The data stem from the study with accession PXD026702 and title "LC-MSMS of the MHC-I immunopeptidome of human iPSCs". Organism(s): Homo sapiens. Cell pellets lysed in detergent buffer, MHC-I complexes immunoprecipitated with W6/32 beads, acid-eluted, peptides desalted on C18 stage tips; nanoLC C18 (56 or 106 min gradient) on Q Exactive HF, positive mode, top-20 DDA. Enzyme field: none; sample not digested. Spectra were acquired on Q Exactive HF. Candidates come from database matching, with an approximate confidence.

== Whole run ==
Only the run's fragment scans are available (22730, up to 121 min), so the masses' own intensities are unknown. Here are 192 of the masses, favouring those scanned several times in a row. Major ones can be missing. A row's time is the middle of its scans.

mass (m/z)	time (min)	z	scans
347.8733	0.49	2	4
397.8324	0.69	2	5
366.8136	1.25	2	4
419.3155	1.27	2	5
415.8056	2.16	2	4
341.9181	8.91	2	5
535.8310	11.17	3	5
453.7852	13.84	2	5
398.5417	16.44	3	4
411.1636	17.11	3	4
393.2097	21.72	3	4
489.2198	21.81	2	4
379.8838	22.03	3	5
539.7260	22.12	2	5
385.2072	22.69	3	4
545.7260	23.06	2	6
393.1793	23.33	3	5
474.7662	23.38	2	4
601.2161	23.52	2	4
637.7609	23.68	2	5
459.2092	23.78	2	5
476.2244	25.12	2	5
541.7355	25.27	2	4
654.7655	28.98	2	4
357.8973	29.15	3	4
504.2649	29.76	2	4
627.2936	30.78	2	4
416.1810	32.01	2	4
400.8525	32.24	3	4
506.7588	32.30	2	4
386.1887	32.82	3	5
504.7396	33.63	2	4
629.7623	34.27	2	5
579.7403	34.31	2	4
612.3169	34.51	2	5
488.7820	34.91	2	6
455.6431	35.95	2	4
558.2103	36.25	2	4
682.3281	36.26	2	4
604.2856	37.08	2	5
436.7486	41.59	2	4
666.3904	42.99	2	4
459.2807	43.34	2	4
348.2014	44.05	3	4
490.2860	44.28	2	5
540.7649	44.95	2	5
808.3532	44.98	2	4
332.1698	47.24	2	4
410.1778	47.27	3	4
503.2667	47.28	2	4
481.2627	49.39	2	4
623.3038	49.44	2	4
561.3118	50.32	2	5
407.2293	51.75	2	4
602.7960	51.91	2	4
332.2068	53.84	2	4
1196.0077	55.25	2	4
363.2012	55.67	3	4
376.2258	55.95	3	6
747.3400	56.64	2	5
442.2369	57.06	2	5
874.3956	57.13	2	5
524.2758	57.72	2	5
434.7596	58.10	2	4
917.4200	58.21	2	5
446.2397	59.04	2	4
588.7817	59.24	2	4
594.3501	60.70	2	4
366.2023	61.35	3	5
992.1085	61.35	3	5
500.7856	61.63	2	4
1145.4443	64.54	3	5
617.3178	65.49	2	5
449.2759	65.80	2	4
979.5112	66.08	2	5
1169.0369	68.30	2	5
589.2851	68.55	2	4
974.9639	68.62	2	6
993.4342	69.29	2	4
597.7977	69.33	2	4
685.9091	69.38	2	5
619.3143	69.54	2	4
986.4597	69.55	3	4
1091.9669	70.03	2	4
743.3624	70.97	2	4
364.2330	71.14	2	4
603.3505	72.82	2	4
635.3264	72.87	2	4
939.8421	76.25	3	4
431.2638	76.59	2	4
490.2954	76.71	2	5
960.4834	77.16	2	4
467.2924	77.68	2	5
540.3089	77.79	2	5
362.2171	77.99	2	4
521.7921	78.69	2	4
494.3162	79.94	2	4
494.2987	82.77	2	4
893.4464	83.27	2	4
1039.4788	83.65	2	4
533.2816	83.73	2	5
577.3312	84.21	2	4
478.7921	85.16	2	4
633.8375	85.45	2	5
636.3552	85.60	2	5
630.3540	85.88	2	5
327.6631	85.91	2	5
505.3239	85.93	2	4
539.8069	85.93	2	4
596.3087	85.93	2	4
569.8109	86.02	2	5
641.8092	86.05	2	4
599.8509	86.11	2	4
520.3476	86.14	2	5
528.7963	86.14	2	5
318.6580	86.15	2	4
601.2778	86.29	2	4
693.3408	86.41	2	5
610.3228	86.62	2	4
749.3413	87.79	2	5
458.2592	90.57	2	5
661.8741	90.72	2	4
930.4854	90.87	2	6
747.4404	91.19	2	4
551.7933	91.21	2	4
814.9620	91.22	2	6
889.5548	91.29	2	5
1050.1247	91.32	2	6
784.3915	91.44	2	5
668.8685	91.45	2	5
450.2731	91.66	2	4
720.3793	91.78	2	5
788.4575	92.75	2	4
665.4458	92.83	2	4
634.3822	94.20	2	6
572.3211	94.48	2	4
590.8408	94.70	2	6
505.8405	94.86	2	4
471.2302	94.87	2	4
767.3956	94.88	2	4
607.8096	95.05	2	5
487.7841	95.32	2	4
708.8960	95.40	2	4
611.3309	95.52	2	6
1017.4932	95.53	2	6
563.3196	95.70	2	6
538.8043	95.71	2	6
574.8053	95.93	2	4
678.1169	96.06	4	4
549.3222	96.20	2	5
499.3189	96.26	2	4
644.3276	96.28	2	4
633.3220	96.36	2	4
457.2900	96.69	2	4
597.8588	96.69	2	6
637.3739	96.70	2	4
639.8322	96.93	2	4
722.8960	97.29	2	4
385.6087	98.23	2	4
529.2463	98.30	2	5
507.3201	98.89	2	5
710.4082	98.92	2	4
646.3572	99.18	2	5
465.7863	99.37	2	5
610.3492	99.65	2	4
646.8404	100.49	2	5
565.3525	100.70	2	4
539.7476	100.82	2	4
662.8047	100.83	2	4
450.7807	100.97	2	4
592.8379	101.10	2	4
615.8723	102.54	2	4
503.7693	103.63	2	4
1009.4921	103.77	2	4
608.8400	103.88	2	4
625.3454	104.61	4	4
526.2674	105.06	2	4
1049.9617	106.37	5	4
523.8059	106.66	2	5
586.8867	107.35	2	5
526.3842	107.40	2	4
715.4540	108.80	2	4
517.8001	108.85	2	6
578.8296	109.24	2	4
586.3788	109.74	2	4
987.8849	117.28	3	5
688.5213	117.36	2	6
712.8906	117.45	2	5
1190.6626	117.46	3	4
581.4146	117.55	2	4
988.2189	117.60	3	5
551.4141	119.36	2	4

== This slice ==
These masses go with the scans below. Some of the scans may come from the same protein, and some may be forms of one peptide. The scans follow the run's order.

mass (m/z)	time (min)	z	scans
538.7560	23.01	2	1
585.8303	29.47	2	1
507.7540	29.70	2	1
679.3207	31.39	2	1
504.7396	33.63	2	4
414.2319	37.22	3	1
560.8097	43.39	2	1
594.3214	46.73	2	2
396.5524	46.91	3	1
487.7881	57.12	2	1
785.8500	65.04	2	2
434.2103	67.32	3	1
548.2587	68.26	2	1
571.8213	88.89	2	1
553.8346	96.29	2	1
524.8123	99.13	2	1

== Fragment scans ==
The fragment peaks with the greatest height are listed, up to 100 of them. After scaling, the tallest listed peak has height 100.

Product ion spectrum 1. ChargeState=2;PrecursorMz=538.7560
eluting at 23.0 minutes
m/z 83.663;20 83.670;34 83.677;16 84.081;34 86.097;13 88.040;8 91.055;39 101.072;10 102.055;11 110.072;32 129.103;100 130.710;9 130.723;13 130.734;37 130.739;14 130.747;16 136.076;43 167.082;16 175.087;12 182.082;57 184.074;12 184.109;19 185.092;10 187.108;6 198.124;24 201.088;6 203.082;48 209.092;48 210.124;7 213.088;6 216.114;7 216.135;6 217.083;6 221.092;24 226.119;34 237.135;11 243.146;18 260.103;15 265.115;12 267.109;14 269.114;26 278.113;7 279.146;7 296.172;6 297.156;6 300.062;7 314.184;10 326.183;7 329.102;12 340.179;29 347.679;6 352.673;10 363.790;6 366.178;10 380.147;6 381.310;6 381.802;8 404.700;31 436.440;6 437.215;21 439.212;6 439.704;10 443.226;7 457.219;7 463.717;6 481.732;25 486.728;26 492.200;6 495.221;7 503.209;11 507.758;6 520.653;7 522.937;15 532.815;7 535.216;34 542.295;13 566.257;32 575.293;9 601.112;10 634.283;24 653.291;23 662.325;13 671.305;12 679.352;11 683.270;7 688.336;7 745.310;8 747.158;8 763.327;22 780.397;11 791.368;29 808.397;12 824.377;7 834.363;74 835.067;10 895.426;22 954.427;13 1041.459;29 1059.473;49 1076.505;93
Putative IDs:
1. NKAEVHESY	almost certain, 99%
What each peak is: 182.082: y1; 269.114: y2; 535.216: y4; 634.283: y5; 763.327: y6; 834.363: y7; 481.732: y8^2+; 243.146: b2; 314.184: b3; 443.226: b4; 542.295: b5; 679.352: b6; 340.179: b6^2+; 808.397: b7; 404.700: b7^2+; 895.426: b8; 380.147: y3-H2O; 745.310: y6-H2O; 226.119: b2-NH3; 296.172: b3-H2O; 297.156: b3-NH3; 662.325: b6-NH3; 791.368: b7-NH3; 439.212: b8-H2O^2+; 439.704: b8-NH3^2+; 780.397: a7; 1076.505: prec; 366.178: internal-EVH; 437.215: internal-AEVH; 495.221: internal-EVHE; 84.081: K-NH3 immonium; 102.055: E immonium; 110.072: H immonium; 136.076: Y immonium

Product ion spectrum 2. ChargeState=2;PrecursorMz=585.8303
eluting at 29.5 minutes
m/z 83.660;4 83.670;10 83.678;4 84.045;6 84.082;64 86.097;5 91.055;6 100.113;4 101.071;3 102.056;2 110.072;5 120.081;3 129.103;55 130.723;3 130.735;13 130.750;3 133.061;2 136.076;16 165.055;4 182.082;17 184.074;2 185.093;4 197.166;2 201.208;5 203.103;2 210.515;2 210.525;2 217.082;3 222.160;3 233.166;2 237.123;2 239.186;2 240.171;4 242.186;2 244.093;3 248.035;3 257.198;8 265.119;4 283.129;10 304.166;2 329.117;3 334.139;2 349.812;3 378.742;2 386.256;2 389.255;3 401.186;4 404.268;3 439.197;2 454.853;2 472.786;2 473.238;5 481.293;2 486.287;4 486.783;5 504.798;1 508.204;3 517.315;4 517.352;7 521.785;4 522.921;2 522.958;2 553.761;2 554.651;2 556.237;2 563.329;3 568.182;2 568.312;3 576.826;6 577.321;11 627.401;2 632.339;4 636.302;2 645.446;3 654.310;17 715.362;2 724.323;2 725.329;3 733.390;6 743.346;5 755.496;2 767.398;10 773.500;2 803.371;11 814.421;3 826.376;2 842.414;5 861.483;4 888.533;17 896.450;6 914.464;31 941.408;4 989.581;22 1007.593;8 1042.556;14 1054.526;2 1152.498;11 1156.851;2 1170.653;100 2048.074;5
Putative IDs:
1. KKFLKQDTY	almost certain, 99%
What each peak is: 182.082: y1; 283.129: y2; 654.310: y5; 767.398: y6; 914.464: y7; 1042.556: y8; 521.785: y8^2+; 257.198: b2; 404.268: b3; 517.352: b4; 645.446: b5; 773.500: b6; 888.533: b7; 989.581: b8; 265.119: y2-H2O; 508.204: y4-H2O; 636.302: y5-H2O; 896.450: y7-H2O; 239.186: b2-H2O; 240.171: b2-NH3; 386.256: b3-H2O; 755.496: b6-H2O; 378.742: b6-NH3^2+; 486.287: b8-H2O^2+; 486.783: b8-NH3^2+; 576.826: prec-H2O^2+; 577.321: prec-NH3^2+; 1170.653: prec; 389.255: internal-KFL; 473.238: internal-KQDT; 517.315: internal-FLKQ; 84.045: Q-NH3 immonium; 84.082: K-NH3 immonium; 86.097: L/I immonium; 101.071: Q immonium; 120.081: F immonium; 136.076: Y immonium

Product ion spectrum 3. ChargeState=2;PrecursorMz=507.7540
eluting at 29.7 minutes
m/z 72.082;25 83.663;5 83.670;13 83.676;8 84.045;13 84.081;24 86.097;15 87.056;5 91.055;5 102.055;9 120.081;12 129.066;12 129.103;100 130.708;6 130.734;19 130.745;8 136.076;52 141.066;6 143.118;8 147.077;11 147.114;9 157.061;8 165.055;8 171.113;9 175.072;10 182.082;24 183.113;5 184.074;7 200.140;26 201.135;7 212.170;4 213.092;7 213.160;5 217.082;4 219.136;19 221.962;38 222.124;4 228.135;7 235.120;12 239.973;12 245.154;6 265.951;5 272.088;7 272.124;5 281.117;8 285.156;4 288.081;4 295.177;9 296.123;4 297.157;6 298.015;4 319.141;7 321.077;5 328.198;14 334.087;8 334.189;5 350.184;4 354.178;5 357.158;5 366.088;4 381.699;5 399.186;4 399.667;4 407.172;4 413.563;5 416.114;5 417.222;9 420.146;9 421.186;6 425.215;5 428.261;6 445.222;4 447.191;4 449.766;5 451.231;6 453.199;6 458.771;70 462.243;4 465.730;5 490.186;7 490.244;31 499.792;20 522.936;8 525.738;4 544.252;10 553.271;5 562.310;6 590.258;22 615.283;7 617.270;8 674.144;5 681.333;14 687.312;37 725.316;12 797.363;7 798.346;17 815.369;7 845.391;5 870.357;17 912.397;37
Putative IDs:
1. AKQPHVGDY	almost certain, 99%
What each peak is: 182.082: y1; 453.199: y4; 590.258: y5; 687.312: y6; 815.369: y7; 200.140: b2; 328.198: b3; 562.310: b5; 417.222: b8^2+; 797.363: y7-H2O; 798.346: y7-NH3; 399.186: y7-H2O^2+; 183.113: b2-NH3; 272.124: internal-VGD; 334.189: internal-PHV; 72.082: V immonium; 84.045: Q-NH3 immonium; 84.081: K-NH3 immonium; 136.076: Y immonium

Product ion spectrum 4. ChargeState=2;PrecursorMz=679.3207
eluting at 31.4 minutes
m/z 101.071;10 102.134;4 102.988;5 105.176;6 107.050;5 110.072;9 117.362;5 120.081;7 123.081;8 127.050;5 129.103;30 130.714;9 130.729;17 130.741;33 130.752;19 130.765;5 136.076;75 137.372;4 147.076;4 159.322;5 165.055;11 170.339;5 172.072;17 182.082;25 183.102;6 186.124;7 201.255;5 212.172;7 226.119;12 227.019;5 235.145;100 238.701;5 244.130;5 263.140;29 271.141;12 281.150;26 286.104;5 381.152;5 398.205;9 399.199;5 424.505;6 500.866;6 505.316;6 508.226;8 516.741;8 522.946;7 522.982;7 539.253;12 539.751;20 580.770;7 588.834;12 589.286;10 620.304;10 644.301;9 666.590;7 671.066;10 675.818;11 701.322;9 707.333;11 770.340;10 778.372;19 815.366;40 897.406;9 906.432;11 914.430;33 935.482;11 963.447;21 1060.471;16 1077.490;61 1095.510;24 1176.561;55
Putative IDs:
1. YVDKNSAQGNVY	almost certain, 99%
What each peak is: 182.082: y1; 281.150: y2; 1095.510: y10; 263.140: b2; 620.304: b5; 707.333: b6; 778.372: b7; 906.432: b8; 963.447: b9; 1077.490: b10; 539.253: b10^2+; 1176.561: b11; 539.751: y10-NH3^2+; 589.286: y11-NH3^2+; 1060.471: b10-NH3; 235.145: a2; 172.072: internal-GN; 244.130: internal-DK; 271.141: internal-GNV; 399.199: internal-QGNV; 101.071: Q immonium; 136.076: Y immonium

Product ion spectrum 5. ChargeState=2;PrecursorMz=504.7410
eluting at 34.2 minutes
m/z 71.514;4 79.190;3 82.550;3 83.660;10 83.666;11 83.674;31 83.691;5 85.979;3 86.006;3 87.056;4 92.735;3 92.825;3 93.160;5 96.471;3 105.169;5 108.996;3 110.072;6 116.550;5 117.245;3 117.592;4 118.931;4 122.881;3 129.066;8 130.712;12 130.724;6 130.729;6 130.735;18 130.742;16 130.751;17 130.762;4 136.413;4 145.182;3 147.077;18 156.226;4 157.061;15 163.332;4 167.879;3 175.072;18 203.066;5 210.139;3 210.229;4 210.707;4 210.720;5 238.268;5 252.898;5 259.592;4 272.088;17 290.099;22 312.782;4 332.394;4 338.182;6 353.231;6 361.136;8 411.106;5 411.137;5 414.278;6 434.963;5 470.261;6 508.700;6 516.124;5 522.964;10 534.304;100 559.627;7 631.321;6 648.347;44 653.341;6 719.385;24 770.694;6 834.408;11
Putative IDs:
1. SSDANPVRY	almost certain, 99%
What each peak is: 338.182: y2; 534.304: y4; 648.347: y5; 719.385: y6; 834.408: y7; 175.072: b2; 290.099: b3; 361.136: b4; 631.321: y5-NH3; 157.061: b2-H2O; 272.088: b3-H2O; 147.077: a2; 203.066: internal-SD; 353.231: internal-PVR; 87.056: N immonium

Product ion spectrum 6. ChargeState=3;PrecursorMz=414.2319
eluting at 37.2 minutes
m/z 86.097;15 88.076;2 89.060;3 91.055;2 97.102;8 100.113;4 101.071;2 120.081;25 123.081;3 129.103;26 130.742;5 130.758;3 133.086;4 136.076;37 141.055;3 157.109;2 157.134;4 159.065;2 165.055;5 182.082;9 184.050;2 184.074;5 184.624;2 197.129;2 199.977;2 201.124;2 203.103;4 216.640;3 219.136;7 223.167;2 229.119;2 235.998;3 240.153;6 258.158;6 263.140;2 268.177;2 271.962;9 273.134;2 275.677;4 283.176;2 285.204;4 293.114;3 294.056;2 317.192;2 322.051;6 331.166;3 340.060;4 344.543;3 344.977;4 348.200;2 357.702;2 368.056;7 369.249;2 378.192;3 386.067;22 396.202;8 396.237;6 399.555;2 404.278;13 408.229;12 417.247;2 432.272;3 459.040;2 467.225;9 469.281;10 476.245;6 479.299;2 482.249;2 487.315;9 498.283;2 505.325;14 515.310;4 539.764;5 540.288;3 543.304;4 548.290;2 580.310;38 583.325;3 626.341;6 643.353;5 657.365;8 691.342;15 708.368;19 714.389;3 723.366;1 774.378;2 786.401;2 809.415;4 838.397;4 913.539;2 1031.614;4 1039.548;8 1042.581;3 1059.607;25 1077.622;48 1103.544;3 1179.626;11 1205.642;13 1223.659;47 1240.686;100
Putative IDs:
1. RKFTQLREY	almost certain, 99%
What each peak is: 182.082: y1; 467.225: y3; 580.310: y4; 708.368: y5; 809.415: y6; 285.204: b2; 432.272: b3; 216.640: b3^2+; 1059.607: b8; 293.114: y2-H2O; 691.342: y5-NH3; 396.202: y6-H2O^2+; 268.177: b2-NH3; 515.310: b4-H2O; 258.158: b4-H2O^2+; 913.539: b7-NH3; 1042.581: b8-NH3; 404.278: a3; 1031.614: a8; 408.229: prec-H2O^3+; 1240.686: prec; 86.097: L/I immonium; 101.071: Q immonium; 120.081: F immonium; 136.076: Y immonium

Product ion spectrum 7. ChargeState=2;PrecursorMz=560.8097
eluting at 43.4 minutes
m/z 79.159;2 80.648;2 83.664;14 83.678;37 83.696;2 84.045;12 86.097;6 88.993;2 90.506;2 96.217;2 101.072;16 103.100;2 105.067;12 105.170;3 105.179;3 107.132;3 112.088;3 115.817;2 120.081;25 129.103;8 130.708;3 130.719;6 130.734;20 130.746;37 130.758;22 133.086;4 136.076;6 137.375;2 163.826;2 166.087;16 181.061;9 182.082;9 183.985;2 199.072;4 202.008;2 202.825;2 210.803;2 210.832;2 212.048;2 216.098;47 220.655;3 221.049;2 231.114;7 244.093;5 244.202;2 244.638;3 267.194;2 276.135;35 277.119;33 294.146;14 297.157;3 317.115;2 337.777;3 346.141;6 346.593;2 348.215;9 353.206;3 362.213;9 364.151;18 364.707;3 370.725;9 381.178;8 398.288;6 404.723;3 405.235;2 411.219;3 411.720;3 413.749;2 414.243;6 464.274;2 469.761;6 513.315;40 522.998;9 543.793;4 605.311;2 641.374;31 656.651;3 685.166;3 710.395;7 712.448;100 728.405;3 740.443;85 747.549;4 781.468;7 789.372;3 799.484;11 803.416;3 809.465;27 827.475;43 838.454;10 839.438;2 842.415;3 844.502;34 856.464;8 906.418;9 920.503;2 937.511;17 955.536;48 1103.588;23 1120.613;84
Putative IDs:
1. RKLDQVSQF	almost certain, 99%
What each peak is: 166.087: y1; 294.146: y2; 381.178: y3; 398.288: b3; 513.315: b4; 641.374: b5; 740.443: b6; 370.725: b6^2+; 827.475: b7; 414.243: b7^2+; 955.536: b8; 276.135: y2-H2O; 277.119: y2-NH3; 364.151: y3-NH3; 267.194: b2-H2O; 362.213: b6-NH3^2+; 809.465: b7-H2O; 405.235: b7-H2O^2+; 469.761: b8-NH3^2+; 712.448: a6; 799.484: a7; 1120.613: prec; 84.045: Q-NH3 immonium; 86.097: L/I immonium; 101.072: Q immonium; 112.088: R-NH3 immonium; 120.081: F immonium

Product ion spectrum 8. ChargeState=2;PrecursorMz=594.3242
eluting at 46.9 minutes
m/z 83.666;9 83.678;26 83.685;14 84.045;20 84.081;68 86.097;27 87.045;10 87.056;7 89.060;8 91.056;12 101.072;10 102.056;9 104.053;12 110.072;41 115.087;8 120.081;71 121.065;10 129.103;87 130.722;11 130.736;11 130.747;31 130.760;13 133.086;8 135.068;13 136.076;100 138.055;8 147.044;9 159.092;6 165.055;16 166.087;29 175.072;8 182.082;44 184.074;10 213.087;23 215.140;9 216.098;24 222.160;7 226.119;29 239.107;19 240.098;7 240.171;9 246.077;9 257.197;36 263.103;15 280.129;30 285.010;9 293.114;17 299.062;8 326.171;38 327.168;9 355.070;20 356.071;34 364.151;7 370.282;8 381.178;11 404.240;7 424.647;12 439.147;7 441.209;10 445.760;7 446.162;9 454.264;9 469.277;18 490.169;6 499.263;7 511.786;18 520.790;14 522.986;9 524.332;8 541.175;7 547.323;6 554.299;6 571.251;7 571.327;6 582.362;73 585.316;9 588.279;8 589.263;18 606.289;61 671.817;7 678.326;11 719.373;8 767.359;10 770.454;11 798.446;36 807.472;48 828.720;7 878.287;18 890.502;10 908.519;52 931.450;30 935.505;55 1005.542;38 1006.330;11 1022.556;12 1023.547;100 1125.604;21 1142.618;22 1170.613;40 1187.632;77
Putative IDs:
1. KKPDLPQTNF	almost certain, 99%
What each peak is: 166.087: y1; 280.129: y2; 381.178: y3; 606.289: y5; 719.373: y6; 931.450: y8; 257.197: b2; 469.277: b4; 582.362: b5; 807.472: b7; 404.240: b7^2+; 908.519: b8; 1022.556: b9; 511.786: b9^2+; 263.103: y2-NH3; 364.151: y3-NH3; 588.279: y5-H2O; 589.263: y5-NH3; 240.171: b2-NH3; 890.502: b8-H2O; 445.760: b8-H2O^2+; 1005.542: b9-NH3; 585.316: prec-H2O^2+; 326.171: internal-PDL; 327.168: internal-PQT; 441.209: internal-PQTN; 454.264: internal-KPDL; 84.045: Q-NH3 immonium; 84.081: K-NH3 immonium; 86.097: L/I immonium; 87.056: N immonium; 101.072: Q immonium; 120.081: F immonium

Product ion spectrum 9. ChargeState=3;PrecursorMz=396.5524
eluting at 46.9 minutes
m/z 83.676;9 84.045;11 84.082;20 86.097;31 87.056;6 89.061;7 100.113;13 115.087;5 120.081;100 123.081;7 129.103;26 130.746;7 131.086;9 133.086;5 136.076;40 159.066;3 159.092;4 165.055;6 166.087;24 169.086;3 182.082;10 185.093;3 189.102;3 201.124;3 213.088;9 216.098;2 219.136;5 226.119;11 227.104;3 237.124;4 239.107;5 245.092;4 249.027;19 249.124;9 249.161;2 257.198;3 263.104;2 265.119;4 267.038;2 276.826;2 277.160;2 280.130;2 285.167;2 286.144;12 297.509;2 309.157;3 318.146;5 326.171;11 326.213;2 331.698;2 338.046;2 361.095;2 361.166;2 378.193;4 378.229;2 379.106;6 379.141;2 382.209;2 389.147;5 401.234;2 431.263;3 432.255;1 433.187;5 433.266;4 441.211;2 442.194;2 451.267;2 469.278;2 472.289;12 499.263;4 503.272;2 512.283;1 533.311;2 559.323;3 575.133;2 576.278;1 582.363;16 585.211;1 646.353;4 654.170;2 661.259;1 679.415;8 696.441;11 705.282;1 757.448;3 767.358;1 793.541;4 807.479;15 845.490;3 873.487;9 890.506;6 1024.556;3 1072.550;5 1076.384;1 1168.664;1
Same neutral mass as scan 8, at another charge and at about the same time. Recurring here: scan 8's b2, b4, b5, b7, y1 and y2.
Putative IDs:
1. KKPDLPQTNF	almost certain, 99%
What each peak is: 166.087: y1; 280.130: y2; 257.198: b2; 129.103: b2^2+; 469.278: b4; 582.363: b5; 679.415: b6; 807.479: b7; 263.104: y2-NH3; 451.267: b4-H2O; 331.698: b6-NH3^2+; 890.506: b8-H2O; 503.272: b9-NH3^2+; 326.171: internal-PDL; 441.211: internal-PQTN; 84.045: Q-NH3 immonium; 84.082: K-NH3 immonium; 86.097: L/I immonium; 87.056: N immonium; 120.081: F immonium

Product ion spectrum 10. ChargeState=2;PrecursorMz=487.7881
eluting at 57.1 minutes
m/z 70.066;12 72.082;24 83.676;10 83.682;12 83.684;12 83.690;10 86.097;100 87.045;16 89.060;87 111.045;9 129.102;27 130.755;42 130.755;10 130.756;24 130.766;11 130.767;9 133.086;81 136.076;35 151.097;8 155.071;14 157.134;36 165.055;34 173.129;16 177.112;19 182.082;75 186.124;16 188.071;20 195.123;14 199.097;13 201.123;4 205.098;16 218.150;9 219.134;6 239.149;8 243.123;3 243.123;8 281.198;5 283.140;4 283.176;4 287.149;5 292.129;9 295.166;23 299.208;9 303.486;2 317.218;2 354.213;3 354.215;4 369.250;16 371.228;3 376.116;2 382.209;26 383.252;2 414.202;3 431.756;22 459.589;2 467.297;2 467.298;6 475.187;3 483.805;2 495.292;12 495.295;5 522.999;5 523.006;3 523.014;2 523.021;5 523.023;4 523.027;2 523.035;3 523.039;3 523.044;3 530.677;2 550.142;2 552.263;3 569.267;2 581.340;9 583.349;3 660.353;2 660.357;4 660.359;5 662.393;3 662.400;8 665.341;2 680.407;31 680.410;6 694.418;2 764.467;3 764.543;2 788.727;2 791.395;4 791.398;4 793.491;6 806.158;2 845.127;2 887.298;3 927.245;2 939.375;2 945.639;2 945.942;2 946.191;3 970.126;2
Putative IDs:
1. GKLPAGGVLY	almost certain, 99%
What each peak is: 182.082: y1; 295.166: y2; 186.124: b2; 299.208: b3; 467.298: b5; 581.340: b7; 680.410: b8; 793.491: b9; 281.198: b3-H2O; 662.400: b8-H2O; 283.140: internal-PAGG; 382.209: internal-PAGGV; 495.292: internal-PAGGVL; 70.066: P immonium; 72.082: V immonium; 86.097: L/I immonium; 136.076: Y immonium

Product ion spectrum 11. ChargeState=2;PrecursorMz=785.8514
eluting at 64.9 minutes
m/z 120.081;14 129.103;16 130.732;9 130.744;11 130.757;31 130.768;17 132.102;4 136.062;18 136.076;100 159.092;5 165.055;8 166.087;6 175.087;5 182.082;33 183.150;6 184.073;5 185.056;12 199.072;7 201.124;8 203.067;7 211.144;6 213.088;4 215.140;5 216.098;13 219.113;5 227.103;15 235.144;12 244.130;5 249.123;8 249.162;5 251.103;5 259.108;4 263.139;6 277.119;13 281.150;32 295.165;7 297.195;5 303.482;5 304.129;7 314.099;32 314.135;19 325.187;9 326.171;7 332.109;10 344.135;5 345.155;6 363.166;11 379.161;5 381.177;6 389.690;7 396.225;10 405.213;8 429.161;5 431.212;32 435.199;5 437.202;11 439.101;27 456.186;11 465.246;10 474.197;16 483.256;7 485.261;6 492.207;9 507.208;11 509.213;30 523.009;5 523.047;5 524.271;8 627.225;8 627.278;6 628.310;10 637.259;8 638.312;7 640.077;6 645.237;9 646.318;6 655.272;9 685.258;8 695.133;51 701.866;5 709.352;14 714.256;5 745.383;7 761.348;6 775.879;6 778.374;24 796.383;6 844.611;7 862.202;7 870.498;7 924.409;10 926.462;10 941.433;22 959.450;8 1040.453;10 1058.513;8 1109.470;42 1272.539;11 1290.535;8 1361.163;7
Putative IDs:
1. DSEPESPLNASYVY	almost certain, 99%
What each peak is: 182.082: y1; 281.150: y2; 926.462: y8; 203.067: b2; 332.109: b3; 429.161: b4; 645.237: b6; 1040.453: b10; 263.139: y2-H2O; 185.056: b2-H2O; 314.099: b3-H2O; 627.225: b6-H2O; 1109.470: b11-H2O; 1272.539: b12-H2O; 314.135: internal-SEP; 325.187: internal-PLN; 396.225: internal-PLNA; 483.256: internal-PLNAS; 524.271: internal-PESPL; 638.312: internal-PESPLN; 646.318: internal-PLNASY; 136.076: Y immonium

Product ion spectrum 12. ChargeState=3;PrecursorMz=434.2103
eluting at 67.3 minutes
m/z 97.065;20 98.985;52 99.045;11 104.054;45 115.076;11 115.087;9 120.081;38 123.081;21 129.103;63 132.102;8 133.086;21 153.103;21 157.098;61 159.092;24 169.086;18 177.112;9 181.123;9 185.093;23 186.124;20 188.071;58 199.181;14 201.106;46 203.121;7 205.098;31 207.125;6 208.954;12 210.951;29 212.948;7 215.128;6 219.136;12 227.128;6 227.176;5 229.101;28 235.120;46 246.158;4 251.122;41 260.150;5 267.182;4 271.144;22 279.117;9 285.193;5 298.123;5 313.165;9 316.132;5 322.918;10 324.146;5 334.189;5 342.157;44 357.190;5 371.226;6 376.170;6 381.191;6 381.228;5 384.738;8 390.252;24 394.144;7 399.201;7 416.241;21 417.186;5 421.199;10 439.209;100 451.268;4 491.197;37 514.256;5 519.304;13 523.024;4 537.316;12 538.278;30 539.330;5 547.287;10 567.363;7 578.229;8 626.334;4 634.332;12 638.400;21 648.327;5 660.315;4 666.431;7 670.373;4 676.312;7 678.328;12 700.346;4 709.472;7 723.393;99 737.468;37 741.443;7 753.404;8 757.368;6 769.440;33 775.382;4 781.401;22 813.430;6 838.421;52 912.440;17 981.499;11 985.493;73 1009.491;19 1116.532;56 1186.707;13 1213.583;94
Putative IDs:
1. SPMFDGKVPHW	almost certain, 99%
What each peak is: 205.098: y1; 342.157: y2; 439.209: y3; 538.278: y4; 723.393: y6; 838.421: y7; 985.493: y8; 1116.532: y9; 1213.583: y10; 185.093: b2; 316.132: b3; 578.229: b5; 324.146: y2-H2O; 421.199: y3-H2O; 298.123: b3-H2O; 157.098: a2; 186.124: internal-GK; 201.106: internal-PM-CO; 207.125: internal-PH-CO; 229.101: internal-PM; 235.120: internal-PH; 251.122: internal-MF-CO; 279.117: internal-MF; 285.193: internal-GKV; 334.189: internal-VPH; 376.170: internal-PMF; 394.144: internal-MFD; 491.197: internal-PMFD; 676.312: internal-PMFDGK; 104.054: M immonium; 120.081: F immonium; 159.092: W immonium

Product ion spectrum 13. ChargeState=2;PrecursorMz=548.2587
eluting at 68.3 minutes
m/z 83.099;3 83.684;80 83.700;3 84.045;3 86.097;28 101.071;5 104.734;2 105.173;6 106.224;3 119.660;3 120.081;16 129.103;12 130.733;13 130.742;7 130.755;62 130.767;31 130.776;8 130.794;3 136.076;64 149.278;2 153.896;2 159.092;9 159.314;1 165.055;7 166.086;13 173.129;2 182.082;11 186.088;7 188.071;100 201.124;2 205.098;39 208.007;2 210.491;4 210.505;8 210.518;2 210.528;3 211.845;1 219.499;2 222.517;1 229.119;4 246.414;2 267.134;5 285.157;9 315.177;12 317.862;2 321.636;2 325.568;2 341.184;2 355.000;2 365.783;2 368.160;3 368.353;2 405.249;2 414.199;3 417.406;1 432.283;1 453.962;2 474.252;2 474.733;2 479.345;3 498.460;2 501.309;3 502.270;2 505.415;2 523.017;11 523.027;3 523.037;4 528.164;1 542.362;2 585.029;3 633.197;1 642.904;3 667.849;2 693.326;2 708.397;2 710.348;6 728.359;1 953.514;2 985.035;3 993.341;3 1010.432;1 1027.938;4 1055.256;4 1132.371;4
Putative IDs:
1. NAVEVNTYW	almost certain, 99%
What each peak is: 205.098: y1; 368.160: y2; 186.088: b2; 285.157: b3; 414.199: b4; 728.359: b7; 710.348: b7-H2O; 84.045: E-H2O immonium; 136.076: Y immonium; 159.092: W immonium

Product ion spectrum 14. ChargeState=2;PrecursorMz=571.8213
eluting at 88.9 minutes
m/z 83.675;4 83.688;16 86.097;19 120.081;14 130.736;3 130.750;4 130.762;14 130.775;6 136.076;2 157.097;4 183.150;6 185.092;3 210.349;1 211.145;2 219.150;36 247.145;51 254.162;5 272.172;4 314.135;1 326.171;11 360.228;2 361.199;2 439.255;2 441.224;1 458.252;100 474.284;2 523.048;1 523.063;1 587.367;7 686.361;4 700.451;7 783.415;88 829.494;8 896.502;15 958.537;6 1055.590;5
Putative IDs:
1. FVIPLDPRW	almost certain, 99%
What each peak is: 361.199: y2; 458.252: y3; 686.361: y5; 783.415: y6; 896.502: y7; 247.145: b2; 360.228: b3; 441.224: y3-NH3; 219.150: a2; 183.150: internal-IP-CO; 211.145: internal-IP; 254.162: internal-PR; 326.171: internal-PLD; 439.255: internal-IPLD; 86.097: L/I immonium; 120.081: F immonium

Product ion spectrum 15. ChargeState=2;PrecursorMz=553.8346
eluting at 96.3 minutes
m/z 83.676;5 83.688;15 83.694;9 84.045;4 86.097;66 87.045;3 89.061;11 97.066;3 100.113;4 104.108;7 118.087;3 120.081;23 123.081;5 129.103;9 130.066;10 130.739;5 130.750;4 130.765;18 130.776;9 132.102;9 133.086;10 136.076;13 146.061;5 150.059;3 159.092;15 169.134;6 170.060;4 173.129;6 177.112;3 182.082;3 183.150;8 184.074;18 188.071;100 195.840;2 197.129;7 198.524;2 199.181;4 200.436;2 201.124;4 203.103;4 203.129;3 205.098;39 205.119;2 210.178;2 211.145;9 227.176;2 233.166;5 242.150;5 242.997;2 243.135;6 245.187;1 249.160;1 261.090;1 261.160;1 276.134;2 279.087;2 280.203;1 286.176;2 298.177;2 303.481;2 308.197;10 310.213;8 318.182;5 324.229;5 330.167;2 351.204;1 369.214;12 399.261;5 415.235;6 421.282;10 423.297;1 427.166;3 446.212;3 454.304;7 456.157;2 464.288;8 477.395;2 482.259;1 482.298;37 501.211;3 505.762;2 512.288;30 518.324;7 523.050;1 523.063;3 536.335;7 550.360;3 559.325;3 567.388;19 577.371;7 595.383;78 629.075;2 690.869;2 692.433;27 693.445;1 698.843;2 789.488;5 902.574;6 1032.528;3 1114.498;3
Putative IDs:
1. LPVTALPPLW	almost certain, 99%
What each peak is: 205.098: y1; 318.182: y2; 415.235: y3; 512.288: y4; 211.145: b2; 310.213: b3; 482.298: b5; 595.383: b6; 692.433: b7; 789.488: b8; 902.574: b9; 464.288: b5-H2O; 577.371: b6-H2O; 183.150: a2; 454.304: a5; 567.388: a6; 169.134: internal-PV-CO; 173.129: internal-VT-CO; 197.129: internal-PV; 201.124: internal-VT; 286.176: internal-TAL; 298.177: internal-PVT; 308.197: internal-LPP; 369.214: internal-PVTA; 421.282: internal-LPPL; 86.097: L/I immonium; 159.092: W immonium

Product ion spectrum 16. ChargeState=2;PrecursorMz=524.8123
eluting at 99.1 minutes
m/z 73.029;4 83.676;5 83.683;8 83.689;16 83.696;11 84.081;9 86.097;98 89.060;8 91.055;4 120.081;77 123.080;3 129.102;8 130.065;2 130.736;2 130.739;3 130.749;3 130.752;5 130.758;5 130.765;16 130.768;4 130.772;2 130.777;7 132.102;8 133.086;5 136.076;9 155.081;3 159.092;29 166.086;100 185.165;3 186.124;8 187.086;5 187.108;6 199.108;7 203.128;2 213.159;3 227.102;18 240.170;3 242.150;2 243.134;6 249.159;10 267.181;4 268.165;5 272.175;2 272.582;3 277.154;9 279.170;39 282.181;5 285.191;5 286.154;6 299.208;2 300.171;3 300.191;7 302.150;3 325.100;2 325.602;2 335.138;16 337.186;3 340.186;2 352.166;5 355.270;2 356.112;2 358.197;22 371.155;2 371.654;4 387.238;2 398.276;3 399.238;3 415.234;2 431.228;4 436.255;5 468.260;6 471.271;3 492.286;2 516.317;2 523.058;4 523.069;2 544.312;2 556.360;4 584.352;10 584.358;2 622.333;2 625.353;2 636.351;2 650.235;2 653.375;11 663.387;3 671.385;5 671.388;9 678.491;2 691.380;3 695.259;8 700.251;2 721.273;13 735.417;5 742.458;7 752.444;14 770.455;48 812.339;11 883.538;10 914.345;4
Putative IDs:
1. GKVWLSVLF	almost certain, 99%
What each peak is: 166.086: y1; 279.170: y2; 186.124: b2; 285.191: b3; 471.271: b4; 584.358: b5; 671.388: b6; 770.455: b7; 883.538: b8; 267.181: b3-H2O; 268.165: b3-NH3; 653.375: b6-H2O; 752.444: b7-H2O; 556.360: a5; 742.458: a7; 185.165: internal-VL-CO; 187.108: internal-SV; 213.159: internal-VL; 272.175: internal-WL-CO; 282.181: internal-LSV-H2O; 286.154: internal-VW; 300.171: internal-WL; 300.191: internal-LSV; 399.238: internal-VWL; 84.081: K-NH3 immonium; 86.097: L/I immonium; 120.081: F immonium; 159.092: W immonium

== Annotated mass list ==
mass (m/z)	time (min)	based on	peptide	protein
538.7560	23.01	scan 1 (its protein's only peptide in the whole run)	NKAEVHESY	ACOX1 (rests on one peptide)
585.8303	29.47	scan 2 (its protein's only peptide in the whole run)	KKFLKQDTY	CDH3 (rests on one peptide)
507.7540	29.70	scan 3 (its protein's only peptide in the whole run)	AKQPHVGDY	PSME1 (rests on one peptide)
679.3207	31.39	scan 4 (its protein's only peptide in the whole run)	YVDKNSAQGNVY	RBM39 (rests on one peptide)
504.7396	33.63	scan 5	SSDANPVRY	MDN1
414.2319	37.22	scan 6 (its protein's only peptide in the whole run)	RKFTQLREY	ZBTB11 (rests on one peptide)
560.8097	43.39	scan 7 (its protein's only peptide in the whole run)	RKLDQVSQF	OGA (rests on one peptide)
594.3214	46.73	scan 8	KKPDLPQTNF	PPIL2
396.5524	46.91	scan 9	KKPDLPQTNF	PPIL2
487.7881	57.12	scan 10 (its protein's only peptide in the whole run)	GKLPAGGVLY	PRRC2A (rests on one peptide)
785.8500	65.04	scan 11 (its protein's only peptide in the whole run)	DSEPESPLNASYVY	DDX59 (rests on one peptide)
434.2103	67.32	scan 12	SPMFDGKVPHW	PARP1
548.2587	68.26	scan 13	NAVEVNTYW	MDN1
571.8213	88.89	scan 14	FVIPLDPRW	MDN1
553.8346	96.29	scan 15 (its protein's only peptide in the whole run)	LPVTALPPLW	ZWILCH (rests on one peptide)
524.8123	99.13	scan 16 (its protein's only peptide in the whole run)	GKVWLSVLF	GJA1 (rests on one peptide)

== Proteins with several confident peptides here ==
- Scans 5, 13 and 14: 3 peptides of Midasin (MDN1, Q9NU22). These scans cover residues 130-138, 2501-2509 and 2591-2599 of its 5596 residues.